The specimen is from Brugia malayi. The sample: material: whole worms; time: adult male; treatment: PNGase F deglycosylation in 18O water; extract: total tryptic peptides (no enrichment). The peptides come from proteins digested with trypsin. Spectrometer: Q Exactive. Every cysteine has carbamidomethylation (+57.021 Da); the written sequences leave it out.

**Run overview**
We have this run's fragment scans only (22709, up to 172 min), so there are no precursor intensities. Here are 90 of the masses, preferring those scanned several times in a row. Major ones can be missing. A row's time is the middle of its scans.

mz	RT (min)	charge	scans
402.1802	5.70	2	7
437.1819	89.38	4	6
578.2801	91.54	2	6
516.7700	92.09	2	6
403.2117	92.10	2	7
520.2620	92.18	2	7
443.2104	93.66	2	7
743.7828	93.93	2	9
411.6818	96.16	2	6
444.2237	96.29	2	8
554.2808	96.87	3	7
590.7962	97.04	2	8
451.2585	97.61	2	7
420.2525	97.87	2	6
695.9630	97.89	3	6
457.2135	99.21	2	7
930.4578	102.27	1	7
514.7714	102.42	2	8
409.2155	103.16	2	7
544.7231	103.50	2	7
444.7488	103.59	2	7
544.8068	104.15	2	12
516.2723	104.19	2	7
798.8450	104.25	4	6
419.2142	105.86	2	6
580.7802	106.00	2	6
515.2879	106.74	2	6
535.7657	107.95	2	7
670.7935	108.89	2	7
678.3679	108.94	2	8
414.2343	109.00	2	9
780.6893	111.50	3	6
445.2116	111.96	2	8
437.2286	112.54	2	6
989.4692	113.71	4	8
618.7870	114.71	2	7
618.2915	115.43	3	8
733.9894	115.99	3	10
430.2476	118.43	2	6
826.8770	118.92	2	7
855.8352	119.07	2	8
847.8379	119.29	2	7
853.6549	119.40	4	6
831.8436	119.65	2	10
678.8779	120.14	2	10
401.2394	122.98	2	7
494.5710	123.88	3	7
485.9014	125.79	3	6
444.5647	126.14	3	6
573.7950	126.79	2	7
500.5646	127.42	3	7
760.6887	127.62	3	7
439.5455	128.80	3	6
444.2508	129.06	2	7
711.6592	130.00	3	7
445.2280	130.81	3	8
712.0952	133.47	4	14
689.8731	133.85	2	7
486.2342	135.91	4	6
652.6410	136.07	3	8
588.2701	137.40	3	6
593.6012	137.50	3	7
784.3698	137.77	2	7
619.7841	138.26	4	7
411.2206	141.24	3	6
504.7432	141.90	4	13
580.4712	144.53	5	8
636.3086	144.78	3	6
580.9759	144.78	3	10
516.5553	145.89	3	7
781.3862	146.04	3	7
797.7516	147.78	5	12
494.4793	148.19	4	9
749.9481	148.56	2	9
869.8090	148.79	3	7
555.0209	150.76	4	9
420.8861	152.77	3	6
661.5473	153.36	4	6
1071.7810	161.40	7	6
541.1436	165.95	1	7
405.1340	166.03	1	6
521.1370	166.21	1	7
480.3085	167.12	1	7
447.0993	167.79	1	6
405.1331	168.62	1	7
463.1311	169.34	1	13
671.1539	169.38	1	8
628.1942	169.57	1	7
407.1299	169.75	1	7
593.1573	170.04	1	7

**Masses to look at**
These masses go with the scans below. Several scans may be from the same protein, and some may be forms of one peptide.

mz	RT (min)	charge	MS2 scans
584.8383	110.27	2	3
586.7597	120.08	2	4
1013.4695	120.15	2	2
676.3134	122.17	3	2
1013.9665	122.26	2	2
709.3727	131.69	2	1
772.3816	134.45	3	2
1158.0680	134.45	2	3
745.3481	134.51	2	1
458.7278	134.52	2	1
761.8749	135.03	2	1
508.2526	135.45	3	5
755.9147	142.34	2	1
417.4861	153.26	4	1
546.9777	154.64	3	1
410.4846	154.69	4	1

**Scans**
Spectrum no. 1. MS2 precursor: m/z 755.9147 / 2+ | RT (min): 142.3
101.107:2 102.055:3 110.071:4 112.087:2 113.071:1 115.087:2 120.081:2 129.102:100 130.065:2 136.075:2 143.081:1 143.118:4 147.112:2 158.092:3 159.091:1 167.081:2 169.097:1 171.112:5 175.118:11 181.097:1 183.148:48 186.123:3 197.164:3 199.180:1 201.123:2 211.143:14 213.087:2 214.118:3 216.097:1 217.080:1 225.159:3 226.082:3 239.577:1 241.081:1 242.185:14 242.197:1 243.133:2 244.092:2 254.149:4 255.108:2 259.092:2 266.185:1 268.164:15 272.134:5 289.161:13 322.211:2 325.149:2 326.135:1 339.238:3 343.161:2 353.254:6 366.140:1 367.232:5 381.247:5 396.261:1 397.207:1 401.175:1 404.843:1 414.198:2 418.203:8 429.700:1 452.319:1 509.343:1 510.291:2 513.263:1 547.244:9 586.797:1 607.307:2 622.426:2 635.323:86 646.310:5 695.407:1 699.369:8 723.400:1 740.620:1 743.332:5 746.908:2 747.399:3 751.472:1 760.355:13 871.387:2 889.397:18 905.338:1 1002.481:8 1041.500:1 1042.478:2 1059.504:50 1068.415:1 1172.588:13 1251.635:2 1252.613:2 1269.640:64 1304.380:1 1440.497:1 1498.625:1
Sequence: LKPIGLENVEENR - almost certain, 99%
Fragment ions:
175.118: y1
289.161: y2
418.203: y3
547.244: y4
646.310: y5
760.355: y6
889.397: y7
1002.481: y8
1059.504: y9
1172.588: y10
586.797: y10^2
1269.640: y11
635.323: y11^2
699.369: y12^2
242.185: b2
339.238: b3
452.319: b4
509.343: b5
622.426: b6
751.472: b7
158.092: y1-17
272.134: y2-17
401.175: y3-17
743.332: y6-17
871.387: y7-18
1041.500: y9-18
1042.478: y9-17
1251.635: y11-18
1252.613: y11-17
225.159: b2-17
322.211: b3-17
367.232: b7-18^2
746.908: p-18^2
747.399: p-17^2
143.118: internal IG-28
171.112: internal IG
183.148: internal PI-28
186.123: internal NV-28
211.143: internal PI
214.118: internal NV
216.097: internal EN-28
226.082: internal EN-18
241.081: internal EE-18
243.133: internal LE
244.092: internal EN
259.092: internal EE
268.164: internal PIG
325.149: internal ENV-18
343.161: internal ENV
381.247: internal PIGL
396.261: internal KPIG
414.198: internal GLEN
510.291: internal PIGLE
101.107: K immonium
102.055: E immonium
112.087: R-17 immonium

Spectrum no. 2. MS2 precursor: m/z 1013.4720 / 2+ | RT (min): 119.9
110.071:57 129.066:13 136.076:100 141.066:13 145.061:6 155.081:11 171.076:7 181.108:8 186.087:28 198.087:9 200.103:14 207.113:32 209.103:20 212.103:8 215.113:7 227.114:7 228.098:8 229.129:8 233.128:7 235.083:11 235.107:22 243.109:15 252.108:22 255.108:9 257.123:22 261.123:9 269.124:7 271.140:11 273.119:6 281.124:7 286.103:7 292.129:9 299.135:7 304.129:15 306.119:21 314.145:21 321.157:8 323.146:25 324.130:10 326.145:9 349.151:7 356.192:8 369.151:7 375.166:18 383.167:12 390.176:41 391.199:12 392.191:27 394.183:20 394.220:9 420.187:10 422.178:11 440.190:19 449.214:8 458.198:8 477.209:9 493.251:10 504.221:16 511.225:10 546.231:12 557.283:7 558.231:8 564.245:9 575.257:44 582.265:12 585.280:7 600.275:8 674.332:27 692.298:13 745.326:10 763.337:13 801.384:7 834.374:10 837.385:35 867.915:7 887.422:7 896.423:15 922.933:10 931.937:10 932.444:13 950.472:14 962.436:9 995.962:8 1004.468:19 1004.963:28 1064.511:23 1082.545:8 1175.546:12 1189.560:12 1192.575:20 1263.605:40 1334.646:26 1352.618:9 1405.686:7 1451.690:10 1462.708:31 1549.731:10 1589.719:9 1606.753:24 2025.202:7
Sequence: YAGGAGSGAAAQNLYVANHAY - almost certain, 99%
Fragment ions:
390.176: y3
504.221: y4
575.257: y5
674.332: y6
837.385: y7
950.472: y8
1064.511: y9
1192.575: y10
1263.605: y11
1334.646: y12
1405.686: y13
1462.708: y14
1549.731: y15
1606.753: y16
867.915: y18^2
896.423: y19^2
931.937: y20^2
235.107: b2
292.129: b3
349.151: b4
420.187: b5
477.209: b6
564.245: b7
692.298: b9
763.337: b10
834.374: b11
962.436: b12
1189.560: b14
1352.618: b15
1451.690: b16
887.422: b19^2
922.933: b20^2
558.231: y5-17
1175.546: y10-17
1589.719: y16-17
546.231: b7-18
745.326: b10-18
207.113: a2
321.157: a4
392.191: a5
449.214: a6
1004.468: p-18^2
1004.963: p-17^2
129.066: internal AG
145.061: internal GS
181.108: internal HA-28
186.087: internal AN
200.103: internal AQ
209.103: internal HA
215.113: internal QN-28
243.109: internal QN
252.108: internal NH
257.123: internal AGGA
271.140: internal AAQ
273.119: internal GAGS
314.145: internal AQN
323.146: internal ANH
356.192: internal QNL
391.199: internal NLY
394.183: internal ANHA
110.071: H immonium
136.076: Y immonium
932.444: y20^2 iso1

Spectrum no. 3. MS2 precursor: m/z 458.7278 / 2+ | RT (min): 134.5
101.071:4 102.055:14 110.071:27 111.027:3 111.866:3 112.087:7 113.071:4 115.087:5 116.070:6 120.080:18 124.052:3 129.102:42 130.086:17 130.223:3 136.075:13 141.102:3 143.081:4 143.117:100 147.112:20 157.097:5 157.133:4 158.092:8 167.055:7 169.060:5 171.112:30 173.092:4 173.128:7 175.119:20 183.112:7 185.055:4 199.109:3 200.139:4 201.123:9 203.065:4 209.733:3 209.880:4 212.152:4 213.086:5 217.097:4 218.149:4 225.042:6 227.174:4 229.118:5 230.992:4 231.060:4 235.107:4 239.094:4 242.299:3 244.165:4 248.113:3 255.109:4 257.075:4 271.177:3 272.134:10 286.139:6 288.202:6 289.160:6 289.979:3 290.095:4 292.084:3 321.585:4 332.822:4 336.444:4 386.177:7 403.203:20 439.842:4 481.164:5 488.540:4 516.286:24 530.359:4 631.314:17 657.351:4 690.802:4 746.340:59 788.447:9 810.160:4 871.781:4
Sequence: GLDDLNNR - almost certain, 99%
Fragment ions:
175.119: y1
289.160: y2
403.203: y3
516.286: y4
631.314: y5
746.340: y6
171.112: b2
286.139: b3
158.092: y1-17
272.134: y2-17
386.177: y3-17
143.117: a2
201.123: internal LD-28
203.065: internal DD-28
229.118: internal LD
231.060: internal DD
112.087: R-17 immonium

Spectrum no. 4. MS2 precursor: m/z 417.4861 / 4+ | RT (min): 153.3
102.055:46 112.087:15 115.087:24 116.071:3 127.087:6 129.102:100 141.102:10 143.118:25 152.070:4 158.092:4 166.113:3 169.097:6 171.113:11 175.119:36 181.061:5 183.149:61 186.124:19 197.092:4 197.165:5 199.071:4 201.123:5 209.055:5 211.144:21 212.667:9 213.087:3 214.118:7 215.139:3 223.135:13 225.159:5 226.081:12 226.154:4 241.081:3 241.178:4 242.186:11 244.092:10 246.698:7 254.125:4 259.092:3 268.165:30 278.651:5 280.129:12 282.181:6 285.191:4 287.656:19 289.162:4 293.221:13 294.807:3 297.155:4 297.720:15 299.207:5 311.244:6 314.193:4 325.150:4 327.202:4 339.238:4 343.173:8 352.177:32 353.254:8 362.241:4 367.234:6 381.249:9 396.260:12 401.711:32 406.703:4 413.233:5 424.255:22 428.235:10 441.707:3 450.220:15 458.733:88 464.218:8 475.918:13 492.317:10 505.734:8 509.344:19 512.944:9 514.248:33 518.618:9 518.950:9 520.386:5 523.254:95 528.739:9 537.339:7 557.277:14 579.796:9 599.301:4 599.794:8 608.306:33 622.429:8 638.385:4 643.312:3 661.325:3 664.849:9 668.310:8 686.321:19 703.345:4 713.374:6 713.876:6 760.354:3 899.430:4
Relative to scan 1, the neutral mass is about 156.10 Da heavier. The peaks in common include that scan's b2, b3, b5, b6 and y1. Moved by the same mass, divided by the ion's charge: that scan's y4 to 703.345 (y5 here), y10^2 to 664.849 (y11^2 here), y11^2 to 713.374 (y12^2 here).
Sequence: LKPIGLENVEENRR - almost certain, 99%
Fragment ions:
175.119: y1
166.113: y2^2
223.135: y3^2
287.656: y4^2
703.345: y5
352.177: y5^2
401.711: y6^2
458.733: y7^2
523.254: y8^2
579.796: y9^2
608.306: y10^2
664.849: y11^2
713.374: y12^2
475.918: y12^3
518.618: y13^3
242.186: b2
339.238: b3
509.344: b5
622.429: b6
158.092: y1-17
314.193: y2-17
428.235: y3-17
557.277: y4-17
278.651: y4-18^2
686.321: y5-17
343.173: y5-18^2
899.430: y7-17
450.220: y7-17^2
514.248: y8-18^2
599.301: y10-18^2
599.794: y10-17^2
225.159: b2-17
492.317: b5-17
367.234: b7-18^2
424.255: b8-18^2
311.244: a3
413.233: p-17^4
143.118: internal IG-28
171.113: internal IG
183.149: internal PI-28
186.124: internal NV-28
211.144: internal PI
214.118: internal NV
226.081: internal EN-18
226.154: internal KP
241.081: internal EE-18
244.092: internal EN
259.092: internal EE
268.165: internal PIG
381.249: internal PIGL
396.260: internal KPIG
102.055: E immonium
112.087: R-17 immonium
518.950: y13^3 iso1
713.876: y12^2 iso1

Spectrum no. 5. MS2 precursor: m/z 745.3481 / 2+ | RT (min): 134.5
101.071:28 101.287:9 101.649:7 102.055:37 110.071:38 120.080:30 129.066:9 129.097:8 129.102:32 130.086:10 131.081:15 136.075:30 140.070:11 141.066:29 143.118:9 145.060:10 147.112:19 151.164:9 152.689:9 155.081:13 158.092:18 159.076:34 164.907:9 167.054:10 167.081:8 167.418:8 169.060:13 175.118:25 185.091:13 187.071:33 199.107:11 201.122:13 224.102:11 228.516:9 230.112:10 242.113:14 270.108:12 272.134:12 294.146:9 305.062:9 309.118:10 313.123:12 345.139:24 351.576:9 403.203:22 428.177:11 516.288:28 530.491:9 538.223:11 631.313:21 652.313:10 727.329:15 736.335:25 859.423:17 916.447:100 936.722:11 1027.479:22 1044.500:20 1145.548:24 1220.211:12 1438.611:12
Against scan 3, the neutral mass is about 573.24 Da heavier. The peaks in common include that scan's y1, y3, y4 and y5.
Sequence: GEGTTQGLDDLNNR - almost certain, 99%
Fragment ions:
175.118: y1
403.203: y3
516.288: y4
631.313: y5
859.423: y7
916.447: y8
1044.500: y9
1145.548: y10
652.313: y12^2
187.071: b2
345.139: b4
158.092: y1-17
272.134: y2-17
1027.479: y9-17
169.060: b2-18
428.177: b5-18
727.329: b8-17
159.076: a2
736.335: p-18^2
230.112: internal TQ
101.071: Q immonium
102.055: E immonium

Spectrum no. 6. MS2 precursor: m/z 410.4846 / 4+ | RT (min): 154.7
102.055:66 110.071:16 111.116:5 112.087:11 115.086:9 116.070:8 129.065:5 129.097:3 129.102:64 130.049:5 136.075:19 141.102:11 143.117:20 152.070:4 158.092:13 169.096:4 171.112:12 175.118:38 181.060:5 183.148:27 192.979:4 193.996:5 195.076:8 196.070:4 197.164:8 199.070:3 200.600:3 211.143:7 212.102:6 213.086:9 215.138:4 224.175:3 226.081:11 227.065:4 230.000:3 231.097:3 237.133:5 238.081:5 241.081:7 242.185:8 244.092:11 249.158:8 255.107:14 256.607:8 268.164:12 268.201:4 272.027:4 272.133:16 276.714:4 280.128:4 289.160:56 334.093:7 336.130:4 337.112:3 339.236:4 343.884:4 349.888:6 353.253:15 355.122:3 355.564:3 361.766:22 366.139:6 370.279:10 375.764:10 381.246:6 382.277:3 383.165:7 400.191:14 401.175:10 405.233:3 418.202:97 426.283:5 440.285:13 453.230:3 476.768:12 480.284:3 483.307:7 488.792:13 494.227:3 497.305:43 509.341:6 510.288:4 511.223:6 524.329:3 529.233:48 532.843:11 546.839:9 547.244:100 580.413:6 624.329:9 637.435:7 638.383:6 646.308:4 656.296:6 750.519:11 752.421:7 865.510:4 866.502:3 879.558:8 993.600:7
Compared with scan 1, the neutral mass is about 128.09 Da heavier. Shared peaks include scan 1's y1, y2, y3, y4 and y5. Moved by the same mass: that scan's b2 to 370.279 (b3 here), b4 to 580.413 (b5 here), b5 to 637.435 (b6 here), b6 to 750.519 (b7 here), b7 to 879.558 (b8 here).
Sequence: KLKPIGLENVEENR - almost certain, 99%
Fragment ions:
175.118: y1
289.160: y2
418.202: y3
547.244: y4
646.308: y5
242.185: b2
370.279: b3
580.413: b5
637.435: b6
750.519: b7
375.764: b7^2
879.558: b8
440.285: b8^2
993.600: b9
497.305: b9^2
546.839: b10^2
158.092: y1-17
272.133: y2-17
400.191: y3-18
401.175: y3-17
200.600: y3-18^2
529.233: y4-18
224.175: b2-18
353.253: b3-17
488.792: b9-17^2
143.117: internal IG-28
171.112: internal IG
183.148: internal PI-28
211.143: internal PI
226.081: internal EN-18
244.092: internal EN
268.164: internal PIG
339.236: internal LKP
381.246: internal PIGL
510.288: internal PIGLE
624.329: internal PIGLEN
102.055: E immonium
112.087: R-17 immonium

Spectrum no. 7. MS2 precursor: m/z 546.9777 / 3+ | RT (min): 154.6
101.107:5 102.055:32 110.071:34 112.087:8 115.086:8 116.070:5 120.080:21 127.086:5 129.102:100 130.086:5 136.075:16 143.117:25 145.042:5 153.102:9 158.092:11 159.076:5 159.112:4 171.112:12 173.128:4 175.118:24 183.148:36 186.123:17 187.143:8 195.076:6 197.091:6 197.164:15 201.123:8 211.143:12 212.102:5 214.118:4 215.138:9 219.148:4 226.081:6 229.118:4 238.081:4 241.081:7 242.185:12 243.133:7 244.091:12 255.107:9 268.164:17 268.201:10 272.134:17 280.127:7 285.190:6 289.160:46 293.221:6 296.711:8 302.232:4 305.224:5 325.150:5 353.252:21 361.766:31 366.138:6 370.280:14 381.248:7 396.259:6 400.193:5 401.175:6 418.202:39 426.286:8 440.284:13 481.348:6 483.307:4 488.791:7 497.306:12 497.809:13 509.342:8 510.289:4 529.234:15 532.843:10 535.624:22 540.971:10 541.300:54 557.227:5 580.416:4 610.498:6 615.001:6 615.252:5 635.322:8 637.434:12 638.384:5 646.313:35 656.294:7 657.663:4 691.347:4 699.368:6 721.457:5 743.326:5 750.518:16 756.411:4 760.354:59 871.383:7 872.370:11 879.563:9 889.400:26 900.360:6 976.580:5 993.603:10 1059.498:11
The same neutral mass as scan 6, at another charge and at about the same time. Recurring here: scan 6's b8, b8^2, b9, b9^2, y1, y2, y3 and y5.
Sequence: KLKPIGLENVEENR - almost certain, 99%
Fragment ions:
175.118: y1
289.160: y2
418.202: y3
646.313: y5
760.354: y6
889.400: y7
1059.498: y9
635.322: y11^2
699.368: y12^2
242.185: b2
370.280: b3
580.416: b5
637.434: b6
750.518: b7
879.563: b8
440.284: b8^2
993.603: b9
497.306: b9^2
158.092: y1-17
272.134: y2-17
400.193: y3-18
401.175: y3-17
529.234: y4-18
743.326: y6-17
871.383: y7-18
872.370: y7-17
353.252: b3-17
976.580: b9-17
488.791: b9-17^2
101.107: a1
540.971: p-18^3
541.300: p-17^3
143.117: internal IG-28
171.112: internal IG
183.148: internal PI-28
186.123: internal NV-28
201.123: internal VE-28
211.143: internal PI
214.118: internal NV
215.138: internal LE-28
226.081: internal EN-18
229.118: internal VE
243.133: internal LE
244.091: internal EN
268.164: internal PIG
381.248: internal PIGL
396.259: internal KPIG
510.289: internal PIGLE
102.055: E immonium
112.087: R-17 immonium
497.809: b9^2 iso1

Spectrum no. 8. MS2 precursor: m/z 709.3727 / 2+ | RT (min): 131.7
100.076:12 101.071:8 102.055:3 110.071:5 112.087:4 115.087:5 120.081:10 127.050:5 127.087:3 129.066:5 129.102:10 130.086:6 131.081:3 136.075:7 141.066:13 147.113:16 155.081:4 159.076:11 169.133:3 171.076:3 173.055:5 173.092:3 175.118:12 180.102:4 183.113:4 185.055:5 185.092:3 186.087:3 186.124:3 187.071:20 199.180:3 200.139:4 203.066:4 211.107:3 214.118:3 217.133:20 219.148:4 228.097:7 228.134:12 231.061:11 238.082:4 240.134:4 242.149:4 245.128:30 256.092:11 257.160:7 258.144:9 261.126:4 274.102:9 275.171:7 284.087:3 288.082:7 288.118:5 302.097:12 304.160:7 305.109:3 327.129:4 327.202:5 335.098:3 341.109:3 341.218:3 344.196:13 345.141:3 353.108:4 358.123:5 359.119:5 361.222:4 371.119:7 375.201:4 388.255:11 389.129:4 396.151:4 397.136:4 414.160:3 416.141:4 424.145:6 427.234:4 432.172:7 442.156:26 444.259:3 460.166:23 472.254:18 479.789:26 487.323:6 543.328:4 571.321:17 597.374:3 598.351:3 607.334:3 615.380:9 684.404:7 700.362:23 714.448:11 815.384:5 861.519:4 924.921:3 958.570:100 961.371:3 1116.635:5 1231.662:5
Sequence: ADDGTPFVQVLQK - almost certain, 99%
Fragment ions:
147.113: y1
275.171: y2
388.255: y3
487.323: y4
615.380: y5
714.448: y6
861.519: y7
958.570: y8
479.789: y8^2
1116.635: y10
1231.662: y11
187.071: b2
302.097: b3
359.119: b4
460.166: b5
129.102: y1-18
130.086: y1-17
257.160: y2-18
258.144: y2-17
598.351: y5-17
607.334: y11-18^2
284.087: b3-18
341.109: b4-18
442.156: b5-18
159.076: a2
274.102: a3
432.172: a5
700.362: p-18^2
173.055: internal DG
200.139: internal VQ-28
203.066: internal DD-28
217.133: internal PF-28
228.134: internal VQ
231.061: internal DD
242.149: internal LQ
245.128: internal PF
288.082: internal DDG
327.202: internal VQV
341.218: internal QVL
344.196: internal PFV
375.201: internal FVQ
389.129: internal DDGT
472.254: internal PFVQ
571.321: internal PFVQV
684.404: internal PFVQVL
101.071: Q immonium
120.081: F immonium

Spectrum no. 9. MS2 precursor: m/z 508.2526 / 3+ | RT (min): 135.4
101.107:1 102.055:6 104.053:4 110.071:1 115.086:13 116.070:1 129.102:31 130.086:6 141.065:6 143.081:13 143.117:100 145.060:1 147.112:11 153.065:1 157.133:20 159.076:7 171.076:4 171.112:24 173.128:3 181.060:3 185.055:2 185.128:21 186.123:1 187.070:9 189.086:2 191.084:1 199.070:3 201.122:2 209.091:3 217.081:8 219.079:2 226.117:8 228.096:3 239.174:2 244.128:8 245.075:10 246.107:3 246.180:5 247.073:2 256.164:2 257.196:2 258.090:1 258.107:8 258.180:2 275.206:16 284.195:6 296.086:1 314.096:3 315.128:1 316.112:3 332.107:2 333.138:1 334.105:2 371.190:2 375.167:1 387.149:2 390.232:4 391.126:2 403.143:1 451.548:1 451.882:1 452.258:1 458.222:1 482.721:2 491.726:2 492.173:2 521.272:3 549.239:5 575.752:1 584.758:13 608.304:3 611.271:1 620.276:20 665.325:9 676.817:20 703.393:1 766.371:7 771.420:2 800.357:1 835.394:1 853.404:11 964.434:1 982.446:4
Sequence: GILAADESTGSMDKK - almost certain, 99%
Fragment ions:
147.112: y1
275.206: y2
390.232: y3
521.272: y4
608.304: y5
665.325: y6
766.371: y7
853.404: y8
982.446: y9
491.726: y9^2
549.239: y10^2
584.758: y11^2
620.276: y12^2
676.817: y13^2
451.548: y13^3
171.112: b2
284.195: b3
129.102: y1-18
130.086: y1-17
257.196: y2-18
258.180: y2-17
835.394: y8-18
964.434: y9-18
482.721: y9-18^2
575.752: y11-18^2
611.271: y12-18^2
143.117: a2
115.086: internal AA-28
141.065: internal TG-18
143.081: internal AA
145.060: internal GS
157.133: internal LA-28
159.076: internal TG
171.076: internal ST-18
185.128: internal LA
187.070: internal AD
189.086: internal ST
191.084: internal SM-28
199.070: internal ES-18
217.081: internal ES
219.079: internal SM
228.096: internal STG-18
244.128: internal DK
245.075: internal DE
246.107: internal STG
247.073: internal MD
256.164: internal LAA
258.107: internal AAD
314.096: internal DES-18
316.112: internal ADE
332.107: internal DES
333.138: internal STGS
334.105: internal SMD
371.190: internal LAAD
375.167: internal MDK
387.149: internal AADE
391.126: internal GSMD
403.143: internal ADES
101.107: K immonium
102.055: E immonium
104.053: M immonium
451.882: y13^3 iso1

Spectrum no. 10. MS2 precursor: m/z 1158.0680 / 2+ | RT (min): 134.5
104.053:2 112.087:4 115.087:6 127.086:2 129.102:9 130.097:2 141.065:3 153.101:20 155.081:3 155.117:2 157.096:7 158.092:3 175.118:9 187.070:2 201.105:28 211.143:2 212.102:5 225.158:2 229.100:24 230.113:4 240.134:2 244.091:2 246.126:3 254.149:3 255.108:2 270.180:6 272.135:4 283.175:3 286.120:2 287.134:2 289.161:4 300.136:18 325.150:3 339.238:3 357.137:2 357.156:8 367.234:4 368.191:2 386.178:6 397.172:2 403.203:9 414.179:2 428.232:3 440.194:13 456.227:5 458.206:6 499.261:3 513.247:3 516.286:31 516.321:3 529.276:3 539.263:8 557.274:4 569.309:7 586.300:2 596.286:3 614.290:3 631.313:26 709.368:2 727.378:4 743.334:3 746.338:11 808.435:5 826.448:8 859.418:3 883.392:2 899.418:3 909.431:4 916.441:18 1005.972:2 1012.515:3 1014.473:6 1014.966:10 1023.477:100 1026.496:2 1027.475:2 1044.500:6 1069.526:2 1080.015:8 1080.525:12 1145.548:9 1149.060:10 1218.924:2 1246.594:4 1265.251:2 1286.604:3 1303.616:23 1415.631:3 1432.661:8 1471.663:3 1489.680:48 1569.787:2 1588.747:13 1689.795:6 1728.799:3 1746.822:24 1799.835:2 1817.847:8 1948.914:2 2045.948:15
Compared with scan 5, this peptide measures about 825.44 Da heavier. Recurring here: that scan's y1, y3, y4, y5, y7, y8, y9 and y10. Shifted by that mass: scan 5's b2 to 1012.515 (b11 here).
Sequence: GVIPMAGTVGEGTTQGLDDLNNR - almost certain, 99%
Fragment ions:
175.118: y1
289.161: y2
403.203: y3
516.286: y4
631.313: y5
746.338: y6
859.418: y7
916.441: y8
1044.500: y9
1145.548: y10
1246.594: y11
1303.616: y12
1432.661: y13
1489.680: y14
1588.747: y15
1689.795: y16
1746.822: y17
1817.847: y18
909.431: y18^2
2045.948: y20
1023.477: y20^2
1080.015: y21^2
157.096: b2
270.180: b3
367.234: b4
569.309: b6
727.378: b8
826.448: b9
1012.515: b11
1069.526: b12
1569.787: b17
1799.835: b19
158.092: y1-17
272.135: y2-17
386.178: y3-17
499.261: y4-17
614.290: y5-17
899.418: y8-17
1026.496: y9-18
1027.475: y9-17
1415.631: y13-17
1471.663: y14-18
1728.799: y17-18
1014.473: y20-18^2
1014.966: y20-17^2
709.368: b8-18
808.435: b9-18
129.102: a2
339.238: a4
1149.060: p-18^2
187.070: internal GE
201.105: internal PM-28
211.143: internal IP
212.102: internal TQ-18
229.100: internal PM
230.113: internal TQ
244.091: internal GEG
287.134: internal TQG
300.136: internal PMA
357.156: internal PMAG
458.206: internal PMAGT
557.274: internal PMAGTV
104.053: M immonium
112.087: R-17 immonium
1080.525: y21^2 iso1

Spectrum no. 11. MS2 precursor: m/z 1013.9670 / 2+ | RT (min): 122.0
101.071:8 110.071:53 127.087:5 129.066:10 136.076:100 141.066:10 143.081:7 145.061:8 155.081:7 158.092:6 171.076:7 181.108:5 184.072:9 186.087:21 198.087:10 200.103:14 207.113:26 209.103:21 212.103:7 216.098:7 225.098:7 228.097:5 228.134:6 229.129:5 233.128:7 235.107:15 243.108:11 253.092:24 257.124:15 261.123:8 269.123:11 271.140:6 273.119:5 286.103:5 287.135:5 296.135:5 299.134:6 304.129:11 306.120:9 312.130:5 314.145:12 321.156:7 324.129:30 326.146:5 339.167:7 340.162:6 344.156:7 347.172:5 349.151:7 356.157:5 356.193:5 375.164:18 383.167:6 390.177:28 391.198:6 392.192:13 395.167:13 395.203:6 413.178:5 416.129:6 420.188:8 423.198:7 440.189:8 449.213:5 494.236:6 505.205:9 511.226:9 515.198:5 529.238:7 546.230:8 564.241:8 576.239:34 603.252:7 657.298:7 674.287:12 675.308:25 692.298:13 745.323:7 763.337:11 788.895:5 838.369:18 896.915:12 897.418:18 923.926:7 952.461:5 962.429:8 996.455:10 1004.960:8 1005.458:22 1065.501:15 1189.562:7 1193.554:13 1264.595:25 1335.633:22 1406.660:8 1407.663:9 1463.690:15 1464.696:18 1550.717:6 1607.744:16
Compared with scan 2, the neutral mass is about 0.99 Da heavier. Shared peaks include scan 2's b4, b5, b7, b9, b10, b12, b14 and y3. Moved by the same mass: that scan's y4 to 505.205, y5 to 576.239, y6 to 675.308, y7 to 838.369, y9 to 1065.501.
Sequence: YAGGAGSGAAAQNLYVAN(+0.98)HAY - almost certain, 99%
Fragment ions:
390.177: y3
505.205: y4
576.239: y5
675.308: y6
838.369: y7
1065.501: y9
1193.554: y10
1264.595: y11
1335.633: y12
1406.660: y13
1463.690: y14
1550.717: y15
1607.744: y16
896.915: y19^2
235.107: b2
349.151: b4
420.188: b5
564.241: b7
692.298: b9
763.337: b10
962.429: b12
1189.562: b14
923.926: y20-17^2
546.230: b7-18
603.252: b8-18
674.287: b9-18
745.323: b10-18
207.113: a2
321.156: a4
392.192: a5
1004.960: p-18^2
1005.458: p-17^2
129.066: internal AG
143.081: internal AA
145.061: internal GS
181.108: internal HA-28
186.087: internal AGG
198.087: internal AGS-18
200.103: internal AQ
209.103: internal HA
216.098: internal AGS
225.098: internal N(+0.98)H-28
228.134: internal NL
243.108: internal QN
253.092: internal N(+0.98)H
257.124: internal AGGA
271.140: internal AAQ
273.119: internal GAGS
287.135: internal SGAA
314.145: internal AQN
324.129: internal AN(+0.98)H
356.193: internal QNL
391.198: internal NLY
395.167: internal AN(+0.98)HA
423.198: internal VAN(+0.98)H
101.071: Q immonium
110.071: H immonium
136.076: Y immonium
897.418: y19^2 iso1
1407.663: y13 iso1
1464.696: y14 iso1

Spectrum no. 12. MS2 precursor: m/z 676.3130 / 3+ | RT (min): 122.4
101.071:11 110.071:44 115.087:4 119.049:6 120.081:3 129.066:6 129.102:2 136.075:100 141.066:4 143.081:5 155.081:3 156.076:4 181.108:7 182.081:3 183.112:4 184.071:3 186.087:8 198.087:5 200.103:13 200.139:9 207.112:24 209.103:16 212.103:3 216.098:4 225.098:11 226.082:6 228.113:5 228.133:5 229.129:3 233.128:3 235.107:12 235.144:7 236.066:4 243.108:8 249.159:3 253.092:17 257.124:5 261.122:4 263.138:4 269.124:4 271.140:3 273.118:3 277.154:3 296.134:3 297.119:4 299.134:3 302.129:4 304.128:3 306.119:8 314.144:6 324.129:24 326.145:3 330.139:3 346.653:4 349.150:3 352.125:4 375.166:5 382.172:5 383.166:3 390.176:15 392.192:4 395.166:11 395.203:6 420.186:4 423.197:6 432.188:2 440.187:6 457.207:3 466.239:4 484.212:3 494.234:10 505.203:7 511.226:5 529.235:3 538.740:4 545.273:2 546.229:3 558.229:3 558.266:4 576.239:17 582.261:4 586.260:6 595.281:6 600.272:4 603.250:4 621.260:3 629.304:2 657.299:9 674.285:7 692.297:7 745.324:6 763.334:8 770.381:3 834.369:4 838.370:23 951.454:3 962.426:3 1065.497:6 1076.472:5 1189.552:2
Same neutral mass as scan 11, at another charge and at about the same time. Shared peaks include scan 11's b10, b12, b14, y3, y4, y5, y7 and y9.
Sequence: YAGGAGSGAAAQNLYVAN(+0.98)HAY - almost certain, 99%
Fragment ions:
182.081: y1
390.176: y3
505.203: y4
576.239: y5
838.370: y7
951.454: y8
1065.497: y9
235.107: b2
349.150: b4
420.186: b5
621.260: b8
692.297: b9
763.334: b10
834.369: b11
962.426: b12
1076.472: b13
1189.552: b14
546.229: b7-18
603.250: b8-18
674.285: b9-18
745.324: b10-18
207.112: a2
392.192: a5
115.087: internal AA-28
129.066: internal AG
143.081: internal AA
181.108: internal HA-28
186.087: internal AGG
198.087: internal AGS-18
200.103: internal AQ
200.139: internal NL-28
209.103: internal HA
216.098: internal AGS
225.098: internal N(+0.98)H-28
228.133: internal NL
235.144: internal YV-28
243.108: internal QN
249.159: internal LY-28
253.092: internal N(+0.98)H
257.124: internal AGGA
263.138: internal YV
271.140: internal AAQ
273.118: internal GAGS
277.154: internal LY
314.144: internal AQN
324.129: internal AN(+0.98)H
395.166: internal AN(+0.98)HA
423.197: internal VAN(+0.98)H
101.071: Q immonium
110.071: H immonium
136.075: Y immonium

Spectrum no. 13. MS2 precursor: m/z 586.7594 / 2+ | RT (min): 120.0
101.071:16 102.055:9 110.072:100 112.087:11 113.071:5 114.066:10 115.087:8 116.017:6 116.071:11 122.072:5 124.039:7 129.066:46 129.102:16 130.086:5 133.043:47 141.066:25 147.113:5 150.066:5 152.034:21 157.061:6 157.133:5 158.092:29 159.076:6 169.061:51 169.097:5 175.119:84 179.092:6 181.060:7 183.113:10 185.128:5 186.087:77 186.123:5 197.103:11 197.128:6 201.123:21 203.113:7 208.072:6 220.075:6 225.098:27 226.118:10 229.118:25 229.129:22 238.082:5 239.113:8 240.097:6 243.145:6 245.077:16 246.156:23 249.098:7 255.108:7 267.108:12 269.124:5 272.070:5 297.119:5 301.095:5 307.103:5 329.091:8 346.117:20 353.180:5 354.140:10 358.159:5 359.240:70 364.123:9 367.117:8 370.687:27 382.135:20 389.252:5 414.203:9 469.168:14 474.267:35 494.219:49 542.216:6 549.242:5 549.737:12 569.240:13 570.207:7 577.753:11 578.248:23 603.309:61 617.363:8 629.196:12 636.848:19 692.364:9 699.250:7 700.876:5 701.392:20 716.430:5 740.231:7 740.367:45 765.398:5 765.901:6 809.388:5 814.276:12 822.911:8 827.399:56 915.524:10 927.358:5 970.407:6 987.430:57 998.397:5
Sequence: GQCSHEDIAR - almost certain, 99%
Fragment ions:
175.119: y1
246.156: y2
359.240: y3
474.267: y4
603.309: y5
740.367: y6
370.687: y6^2
827.399: y7
414.203: y7^2
987.430: y8
494.219: y8^2
186.087: b2
346.117: b3
570.207: b5
699.250: b6
814.276: b7
927.358: b8
998.397: b9
229.129: y2-17
809.388: y7-18
970.407: y8-17
549.242: y9-18^2
549.737: y9-17^2
169.061: b2-17
329.091: b3-17
158.092: a2
542.216: a5
577.753: p-18^2
578.248: p-17^2
157.133: internal IA-28
185.128: internal IA
197.103: internal SH-28
201.123: internal DI-28
225.098: internal SH
229.118: internal DI
239.113: internal HE-28
245.077: internal ED
249.098: internal HE-18
267.108: internal HE
354.140: internal SHE
358.159: internal EDI
364.123: internal HED-18
382.135: internal HED
469.168: internal SHED
101.071: Q immonium
102.055: E immonium
110.072: H immonium
112.087: R-17 immonium
133.043: C(cam) immonium

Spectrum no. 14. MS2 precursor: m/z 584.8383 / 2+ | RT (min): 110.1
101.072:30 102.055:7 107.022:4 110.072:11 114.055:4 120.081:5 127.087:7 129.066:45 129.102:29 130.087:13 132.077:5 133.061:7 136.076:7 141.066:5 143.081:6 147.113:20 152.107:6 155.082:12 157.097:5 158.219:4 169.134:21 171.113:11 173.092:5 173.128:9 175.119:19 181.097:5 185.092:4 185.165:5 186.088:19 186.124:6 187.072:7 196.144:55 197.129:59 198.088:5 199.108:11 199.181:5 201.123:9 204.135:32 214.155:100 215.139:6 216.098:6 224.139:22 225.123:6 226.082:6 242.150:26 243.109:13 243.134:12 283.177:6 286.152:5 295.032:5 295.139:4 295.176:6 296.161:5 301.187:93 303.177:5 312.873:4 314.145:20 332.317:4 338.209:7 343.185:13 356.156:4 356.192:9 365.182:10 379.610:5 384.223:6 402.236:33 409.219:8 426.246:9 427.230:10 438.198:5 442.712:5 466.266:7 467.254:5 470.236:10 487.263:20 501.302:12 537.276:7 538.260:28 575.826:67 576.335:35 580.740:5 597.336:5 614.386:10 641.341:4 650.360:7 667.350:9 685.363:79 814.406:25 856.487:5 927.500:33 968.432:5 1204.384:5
Sequence: QIANQIVTPGK - almost certain, 99%
Fragment ions:
147.113: y1
204.135: y2
301.187: y3
402.236: y4
501.302: y5
614.386: y6
856.487: y8
242.150: b2
427.230: b4
129.102: y1-18
130.087: y1-17
186.124: y2-18
283.177: y3-18
384.223: y4-18
224.139: b2-18
225.123: b2-17
295.176: b3-18
296.161: b3-17
409.219: b4-18
537.276: b5-18
538.260: b5-17
650.360: b6-18
101.072: a1
214.155: a2
127.087: internal PG-28
155.082: internal PG
171.113: internal TP-28
173.128: internal VT-28
181.097: internal TP-18
186.088: internal AN
199.108: internal TP
201.123: internal VT
243.109: internal NQ
314.145: internal ANQ
356.192: internal NQI

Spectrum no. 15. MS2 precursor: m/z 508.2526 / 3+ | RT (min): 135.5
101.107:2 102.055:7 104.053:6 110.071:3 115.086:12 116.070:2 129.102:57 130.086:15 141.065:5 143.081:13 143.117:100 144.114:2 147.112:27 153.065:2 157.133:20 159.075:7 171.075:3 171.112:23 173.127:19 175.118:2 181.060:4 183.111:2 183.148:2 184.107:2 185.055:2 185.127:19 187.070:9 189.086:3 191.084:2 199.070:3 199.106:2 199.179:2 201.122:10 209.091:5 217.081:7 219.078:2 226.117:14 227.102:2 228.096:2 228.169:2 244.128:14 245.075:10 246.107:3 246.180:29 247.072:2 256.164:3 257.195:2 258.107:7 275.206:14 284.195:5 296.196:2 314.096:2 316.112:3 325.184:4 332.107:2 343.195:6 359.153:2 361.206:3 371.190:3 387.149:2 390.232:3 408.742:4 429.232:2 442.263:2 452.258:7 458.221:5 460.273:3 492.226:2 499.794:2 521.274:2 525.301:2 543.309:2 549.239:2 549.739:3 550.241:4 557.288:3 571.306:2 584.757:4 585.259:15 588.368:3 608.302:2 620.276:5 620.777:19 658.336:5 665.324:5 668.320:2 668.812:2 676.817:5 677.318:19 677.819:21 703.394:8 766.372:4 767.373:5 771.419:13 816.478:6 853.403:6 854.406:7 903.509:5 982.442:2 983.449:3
Same precursor as scan 9 and at about the same time. Recurring here: scan 9's y6, y7, y8, y9, y10^2, y11^2, y12^2 and y13^2.
Sequence: GILAADESTGSMDKK - almost certain, 99%
Fragment ions:
147.112: y1
275.206: y2
390.232: y3
521.274: y4
608.302: y5
665.324: y6
766.372: y7
853.403: y8
982.442: y9
549.239: y10^2
584.757: y11^2
620.276: y12^2
676.817: y13^2
171.112: b2
284.195: b3
129.102: y1-18
130.086: y1-17
257.195: y2-18
143.117: a2
228.096: internal STG-18
246.107: internal STG
256.164: internal LAA
258.107: internal AAD
314.096: internal DES-18
316.112: internal ADE
332.107: internal DES
371.190: internal LAAD
387.149: internal AADE
101.107: K immonium
102.055: E immonium
104.053: M immonium
Looks chimeric with: LSIDKVDVK/2 at m/z 508.80, with b2 201.122, y2 246.180, y3 361.206, b4 429.232, y4 460.273, y5 588.368, y6 703.394, b7 771.419, y7 816.478, y8 903.509

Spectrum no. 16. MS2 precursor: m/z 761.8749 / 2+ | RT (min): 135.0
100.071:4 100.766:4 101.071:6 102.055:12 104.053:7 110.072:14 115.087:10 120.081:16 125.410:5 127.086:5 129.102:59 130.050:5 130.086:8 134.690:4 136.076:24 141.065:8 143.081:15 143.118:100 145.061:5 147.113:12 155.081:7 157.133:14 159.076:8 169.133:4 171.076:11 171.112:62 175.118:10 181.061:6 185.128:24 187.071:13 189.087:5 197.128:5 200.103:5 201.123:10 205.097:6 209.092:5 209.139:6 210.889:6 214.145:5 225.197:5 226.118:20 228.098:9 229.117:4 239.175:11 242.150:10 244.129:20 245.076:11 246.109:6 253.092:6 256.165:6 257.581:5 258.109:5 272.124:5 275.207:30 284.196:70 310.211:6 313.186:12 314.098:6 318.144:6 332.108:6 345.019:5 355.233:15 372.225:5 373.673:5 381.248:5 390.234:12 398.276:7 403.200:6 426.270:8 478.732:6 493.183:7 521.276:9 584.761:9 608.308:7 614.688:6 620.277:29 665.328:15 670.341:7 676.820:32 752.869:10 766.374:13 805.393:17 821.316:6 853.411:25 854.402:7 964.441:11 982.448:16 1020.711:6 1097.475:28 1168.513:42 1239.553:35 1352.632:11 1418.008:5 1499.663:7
The same neutral mass as scan 9, in a different charge state and at about the same time. The peaks in common include that scan's y5, y6, y7, y8, y9, y11^2, y12^2 and y13^2.
Sequence: GILAADESTGSMDKK - almost certain, 99%
Fragment ions:
147.113: y1
275.207: y2
390.234: y3
521.276: y4
608.308: y5
665.328: y6
766.374: y7
853.411: y8
982.448: y9
1097.475: y10
1168.513: y11
584.761: y11^2
1239.553: y12
620.277: y12^2
1352.632: y13
676.820: y13^2
171.112: b2
284.196: b3
355.233: b4
426.270: b5
670.341: b7
129.102: y1-18
130.086: y1-17
372.225: y3-18
964.441: y9-18
143.118: a2
398.276: a5
752.869: p-18^2
115.087: internal AA-28
141.065: internal TG-18
143.081: internal AA
145.061: internal GS
157.133: internal LA-28
159.076: internal TG
171.076: internal ST-18
185.128: internal LA
187.071: internal AD
189.087: internal ST
228.098: internal STG-18
244.129: internal DK
245.076: internal DE
246.109: internal STG
256.165: internal LAA
258.109: internal AAD
314.098: internal DES-18
332.108: internal DES
102.055: E immonium
104.053: M immonium

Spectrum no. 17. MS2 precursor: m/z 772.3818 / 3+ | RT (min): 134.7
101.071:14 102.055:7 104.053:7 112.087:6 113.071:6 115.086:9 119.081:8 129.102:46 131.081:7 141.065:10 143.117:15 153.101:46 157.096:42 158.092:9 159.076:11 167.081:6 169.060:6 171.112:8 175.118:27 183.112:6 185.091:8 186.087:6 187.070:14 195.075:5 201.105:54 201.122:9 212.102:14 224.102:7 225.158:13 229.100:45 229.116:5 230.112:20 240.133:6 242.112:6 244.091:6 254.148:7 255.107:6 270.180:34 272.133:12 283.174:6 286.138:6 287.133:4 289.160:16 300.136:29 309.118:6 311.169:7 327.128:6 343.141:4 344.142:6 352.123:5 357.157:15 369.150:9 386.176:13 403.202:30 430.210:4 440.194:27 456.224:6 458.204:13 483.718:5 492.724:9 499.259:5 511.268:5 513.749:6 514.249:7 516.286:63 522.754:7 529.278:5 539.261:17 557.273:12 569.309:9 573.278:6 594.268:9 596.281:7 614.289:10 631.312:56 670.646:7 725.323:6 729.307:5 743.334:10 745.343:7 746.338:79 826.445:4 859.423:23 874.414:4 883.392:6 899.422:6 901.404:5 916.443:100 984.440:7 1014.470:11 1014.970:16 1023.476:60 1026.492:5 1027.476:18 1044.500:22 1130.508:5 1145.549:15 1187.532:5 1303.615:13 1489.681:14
The same neutral mass as scan 10, in a different charge state and at about the same time. Recurring here: that scan's y6, y7, y8, y9, y10, y12, y14 and y20^2.
Sequence: GVIPMAGTVGEGTTQGLDDLNNR - almost certain, 99%
Fragment ions:
175.118: y1
289.160: y2
403.202: y3
516.286: y4
631.312: y5
746.338: y6
859.423: y7
430.210: y7^2
916.443: y8
1044.500: y9
522.754: y9^2
1145.549: y10
573.278: y10^2
1303.615: y12
1489.681: y14
745.343: y14^2
1023.476: y20^2
157.096: b2
270.180: b3
569.309: b6
826.445: b9
158.092: y1-17
272.133: y2-17
386.176: y3-17
499.259: y4-17
614.289: y5-17
729.307: y6-17
899.422: y8-17
1026.492: y9-18
1027.476: y9-17
513.749: y9-18^2
1014.470: y20-18^2
1014.970: y20-17^2
129.102: a2
131.081: internal GT-28
141.065: internal GT-18
143.117: internal GL-28
159.076: internal GT
169.060: internal GE-18
171.112: internal GL
183.112: internal TV-18
186.087: internal QG
187.070: internal GE
201.105: internal PM-28
201.122: internal TV
212.102: internal TQ-18
229.100: internal PM
229.116: internal LD
230.112: internal TQ
244.091: internal GEG
286.138: internal VGE
287.133: internal TQG
300.136: internal PMA
344.142: internal LDD
357.157: internal PMAG
458.204: internal PMAGT
557.273: internal PMAGTV
101.071: Q immonium
102.055: E immonium
104.053: M immonium
112.087: R-17 immonium
514.249: y9-18^2 iso1

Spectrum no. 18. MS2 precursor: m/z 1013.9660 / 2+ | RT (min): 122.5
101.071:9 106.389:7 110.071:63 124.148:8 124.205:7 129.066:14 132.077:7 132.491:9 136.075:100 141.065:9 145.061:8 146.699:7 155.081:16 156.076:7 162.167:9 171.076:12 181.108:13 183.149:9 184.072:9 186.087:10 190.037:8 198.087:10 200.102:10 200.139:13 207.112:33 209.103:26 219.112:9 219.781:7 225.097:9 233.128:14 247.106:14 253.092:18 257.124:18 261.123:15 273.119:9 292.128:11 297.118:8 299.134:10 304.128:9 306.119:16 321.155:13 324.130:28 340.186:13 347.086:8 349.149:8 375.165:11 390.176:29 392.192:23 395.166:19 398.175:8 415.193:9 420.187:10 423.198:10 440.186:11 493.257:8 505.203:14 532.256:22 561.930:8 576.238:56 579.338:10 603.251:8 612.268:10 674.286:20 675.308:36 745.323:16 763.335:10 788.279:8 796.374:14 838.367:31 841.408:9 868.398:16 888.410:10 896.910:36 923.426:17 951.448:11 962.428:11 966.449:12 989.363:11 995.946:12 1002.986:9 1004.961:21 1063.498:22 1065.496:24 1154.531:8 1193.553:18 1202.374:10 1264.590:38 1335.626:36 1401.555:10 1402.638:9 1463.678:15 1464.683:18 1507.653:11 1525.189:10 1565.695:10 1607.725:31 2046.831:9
Same neutral mass as scan 12, at another charge and at about the same time. The peaks in common include scan 12's b10, b12, y3, y4, y5, y7, y8 and y9.
Sequence: YAGGAGSGAAAQNLYVAN(+0.98)HAY - almost certain, 99%
Fragment ions:
390.176: y3
505.203: y4
576.238: y5
675.308: y6
838.367: y7
951.448: y8
1065.496: y9
1193.553: y10
1264.590: y11
1335.626: y12
1463.678: y14
1607.725: y16
868.398: y18^2
896.910: y19^2
292.128: b3
349.149: b4
420.187: b5
763.335: b10
962.428: b12
923.426: b20^2
603.251: b8-18
674.286: b9-18
745.323: b10-18
207.112: a2
321.155: a4
392.192: a5
1004.961: p-18^2
129.066: internal AG
145.061: internal GS
181.108: internal HA-28
186.087: internal AGG
200.102: internal AQ
209.103: internal HA
225.097: internal N(+0.98)H-28
253.092: internal N(+0.98)H
257.124: internal AGGA
273.119: internal GAGS
324.130: internal AN(+0.98)H
395.166: internal AN(+0.98)HA
423.198: internal VAN(+0.98)H
101.071: Q immonium
110.071: H immonium
136.075: Y immonium
1464.683: y14 iso1

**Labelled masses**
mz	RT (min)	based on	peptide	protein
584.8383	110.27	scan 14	QIANQIVTPGK	bma-aldo-1
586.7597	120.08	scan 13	GQCSHEDIAR	bma-aldo-1
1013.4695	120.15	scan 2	YAGGAGSGAAAQNLYVANHAY	bma-aldo-1
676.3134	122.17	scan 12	YAGGAGSGAAAQNLYVAN(+0.98)HAY	bma-aldo-1
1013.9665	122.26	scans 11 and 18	YAGGAGSGAAAQNLYVAN(+0.98)HAY	bma-aldo-1
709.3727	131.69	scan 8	ADDGTPFVQVLQK	bma-aldo-1
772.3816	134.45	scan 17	GVIPMAGTVGEGTTQGLDDLNNR	bma-aldo-1
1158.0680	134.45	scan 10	GVIPMAGTVGEGTTQGLDDLNNR	bma-aldo-1
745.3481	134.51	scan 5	GEGTTQGLDDLNNR	bma-aldo-1
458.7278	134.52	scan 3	GLDDLNNR	bma-aldo-1
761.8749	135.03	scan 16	GILAADESTGSMDKK	bma-aldo-1
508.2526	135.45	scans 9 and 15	GILAADESTGSMDKK	bma-aldo-1
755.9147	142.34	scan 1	LKPIGLENVEENR	bma-aldo-1
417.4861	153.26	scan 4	LKPIGLENVEENRR	bma-aldo-1
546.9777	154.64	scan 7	KLKPIGLENVEENR	bma-aldo-1
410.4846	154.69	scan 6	KLKPIGLENVEENR	bma-aldo-1

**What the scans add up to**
- Scans 1, 2, 3, 4, 5, 6, 7, 8, 9, 10, 11, 12, 13, 14, 15, 16, 17 and 18: 11 peptides of Fructose-bisphosphate aldolase (bma-aldo-1, A0A0H5S7G0). These scans cover residues 18-57, 88-100, 112-134, 242-251 and 343-363 of its 363 residues.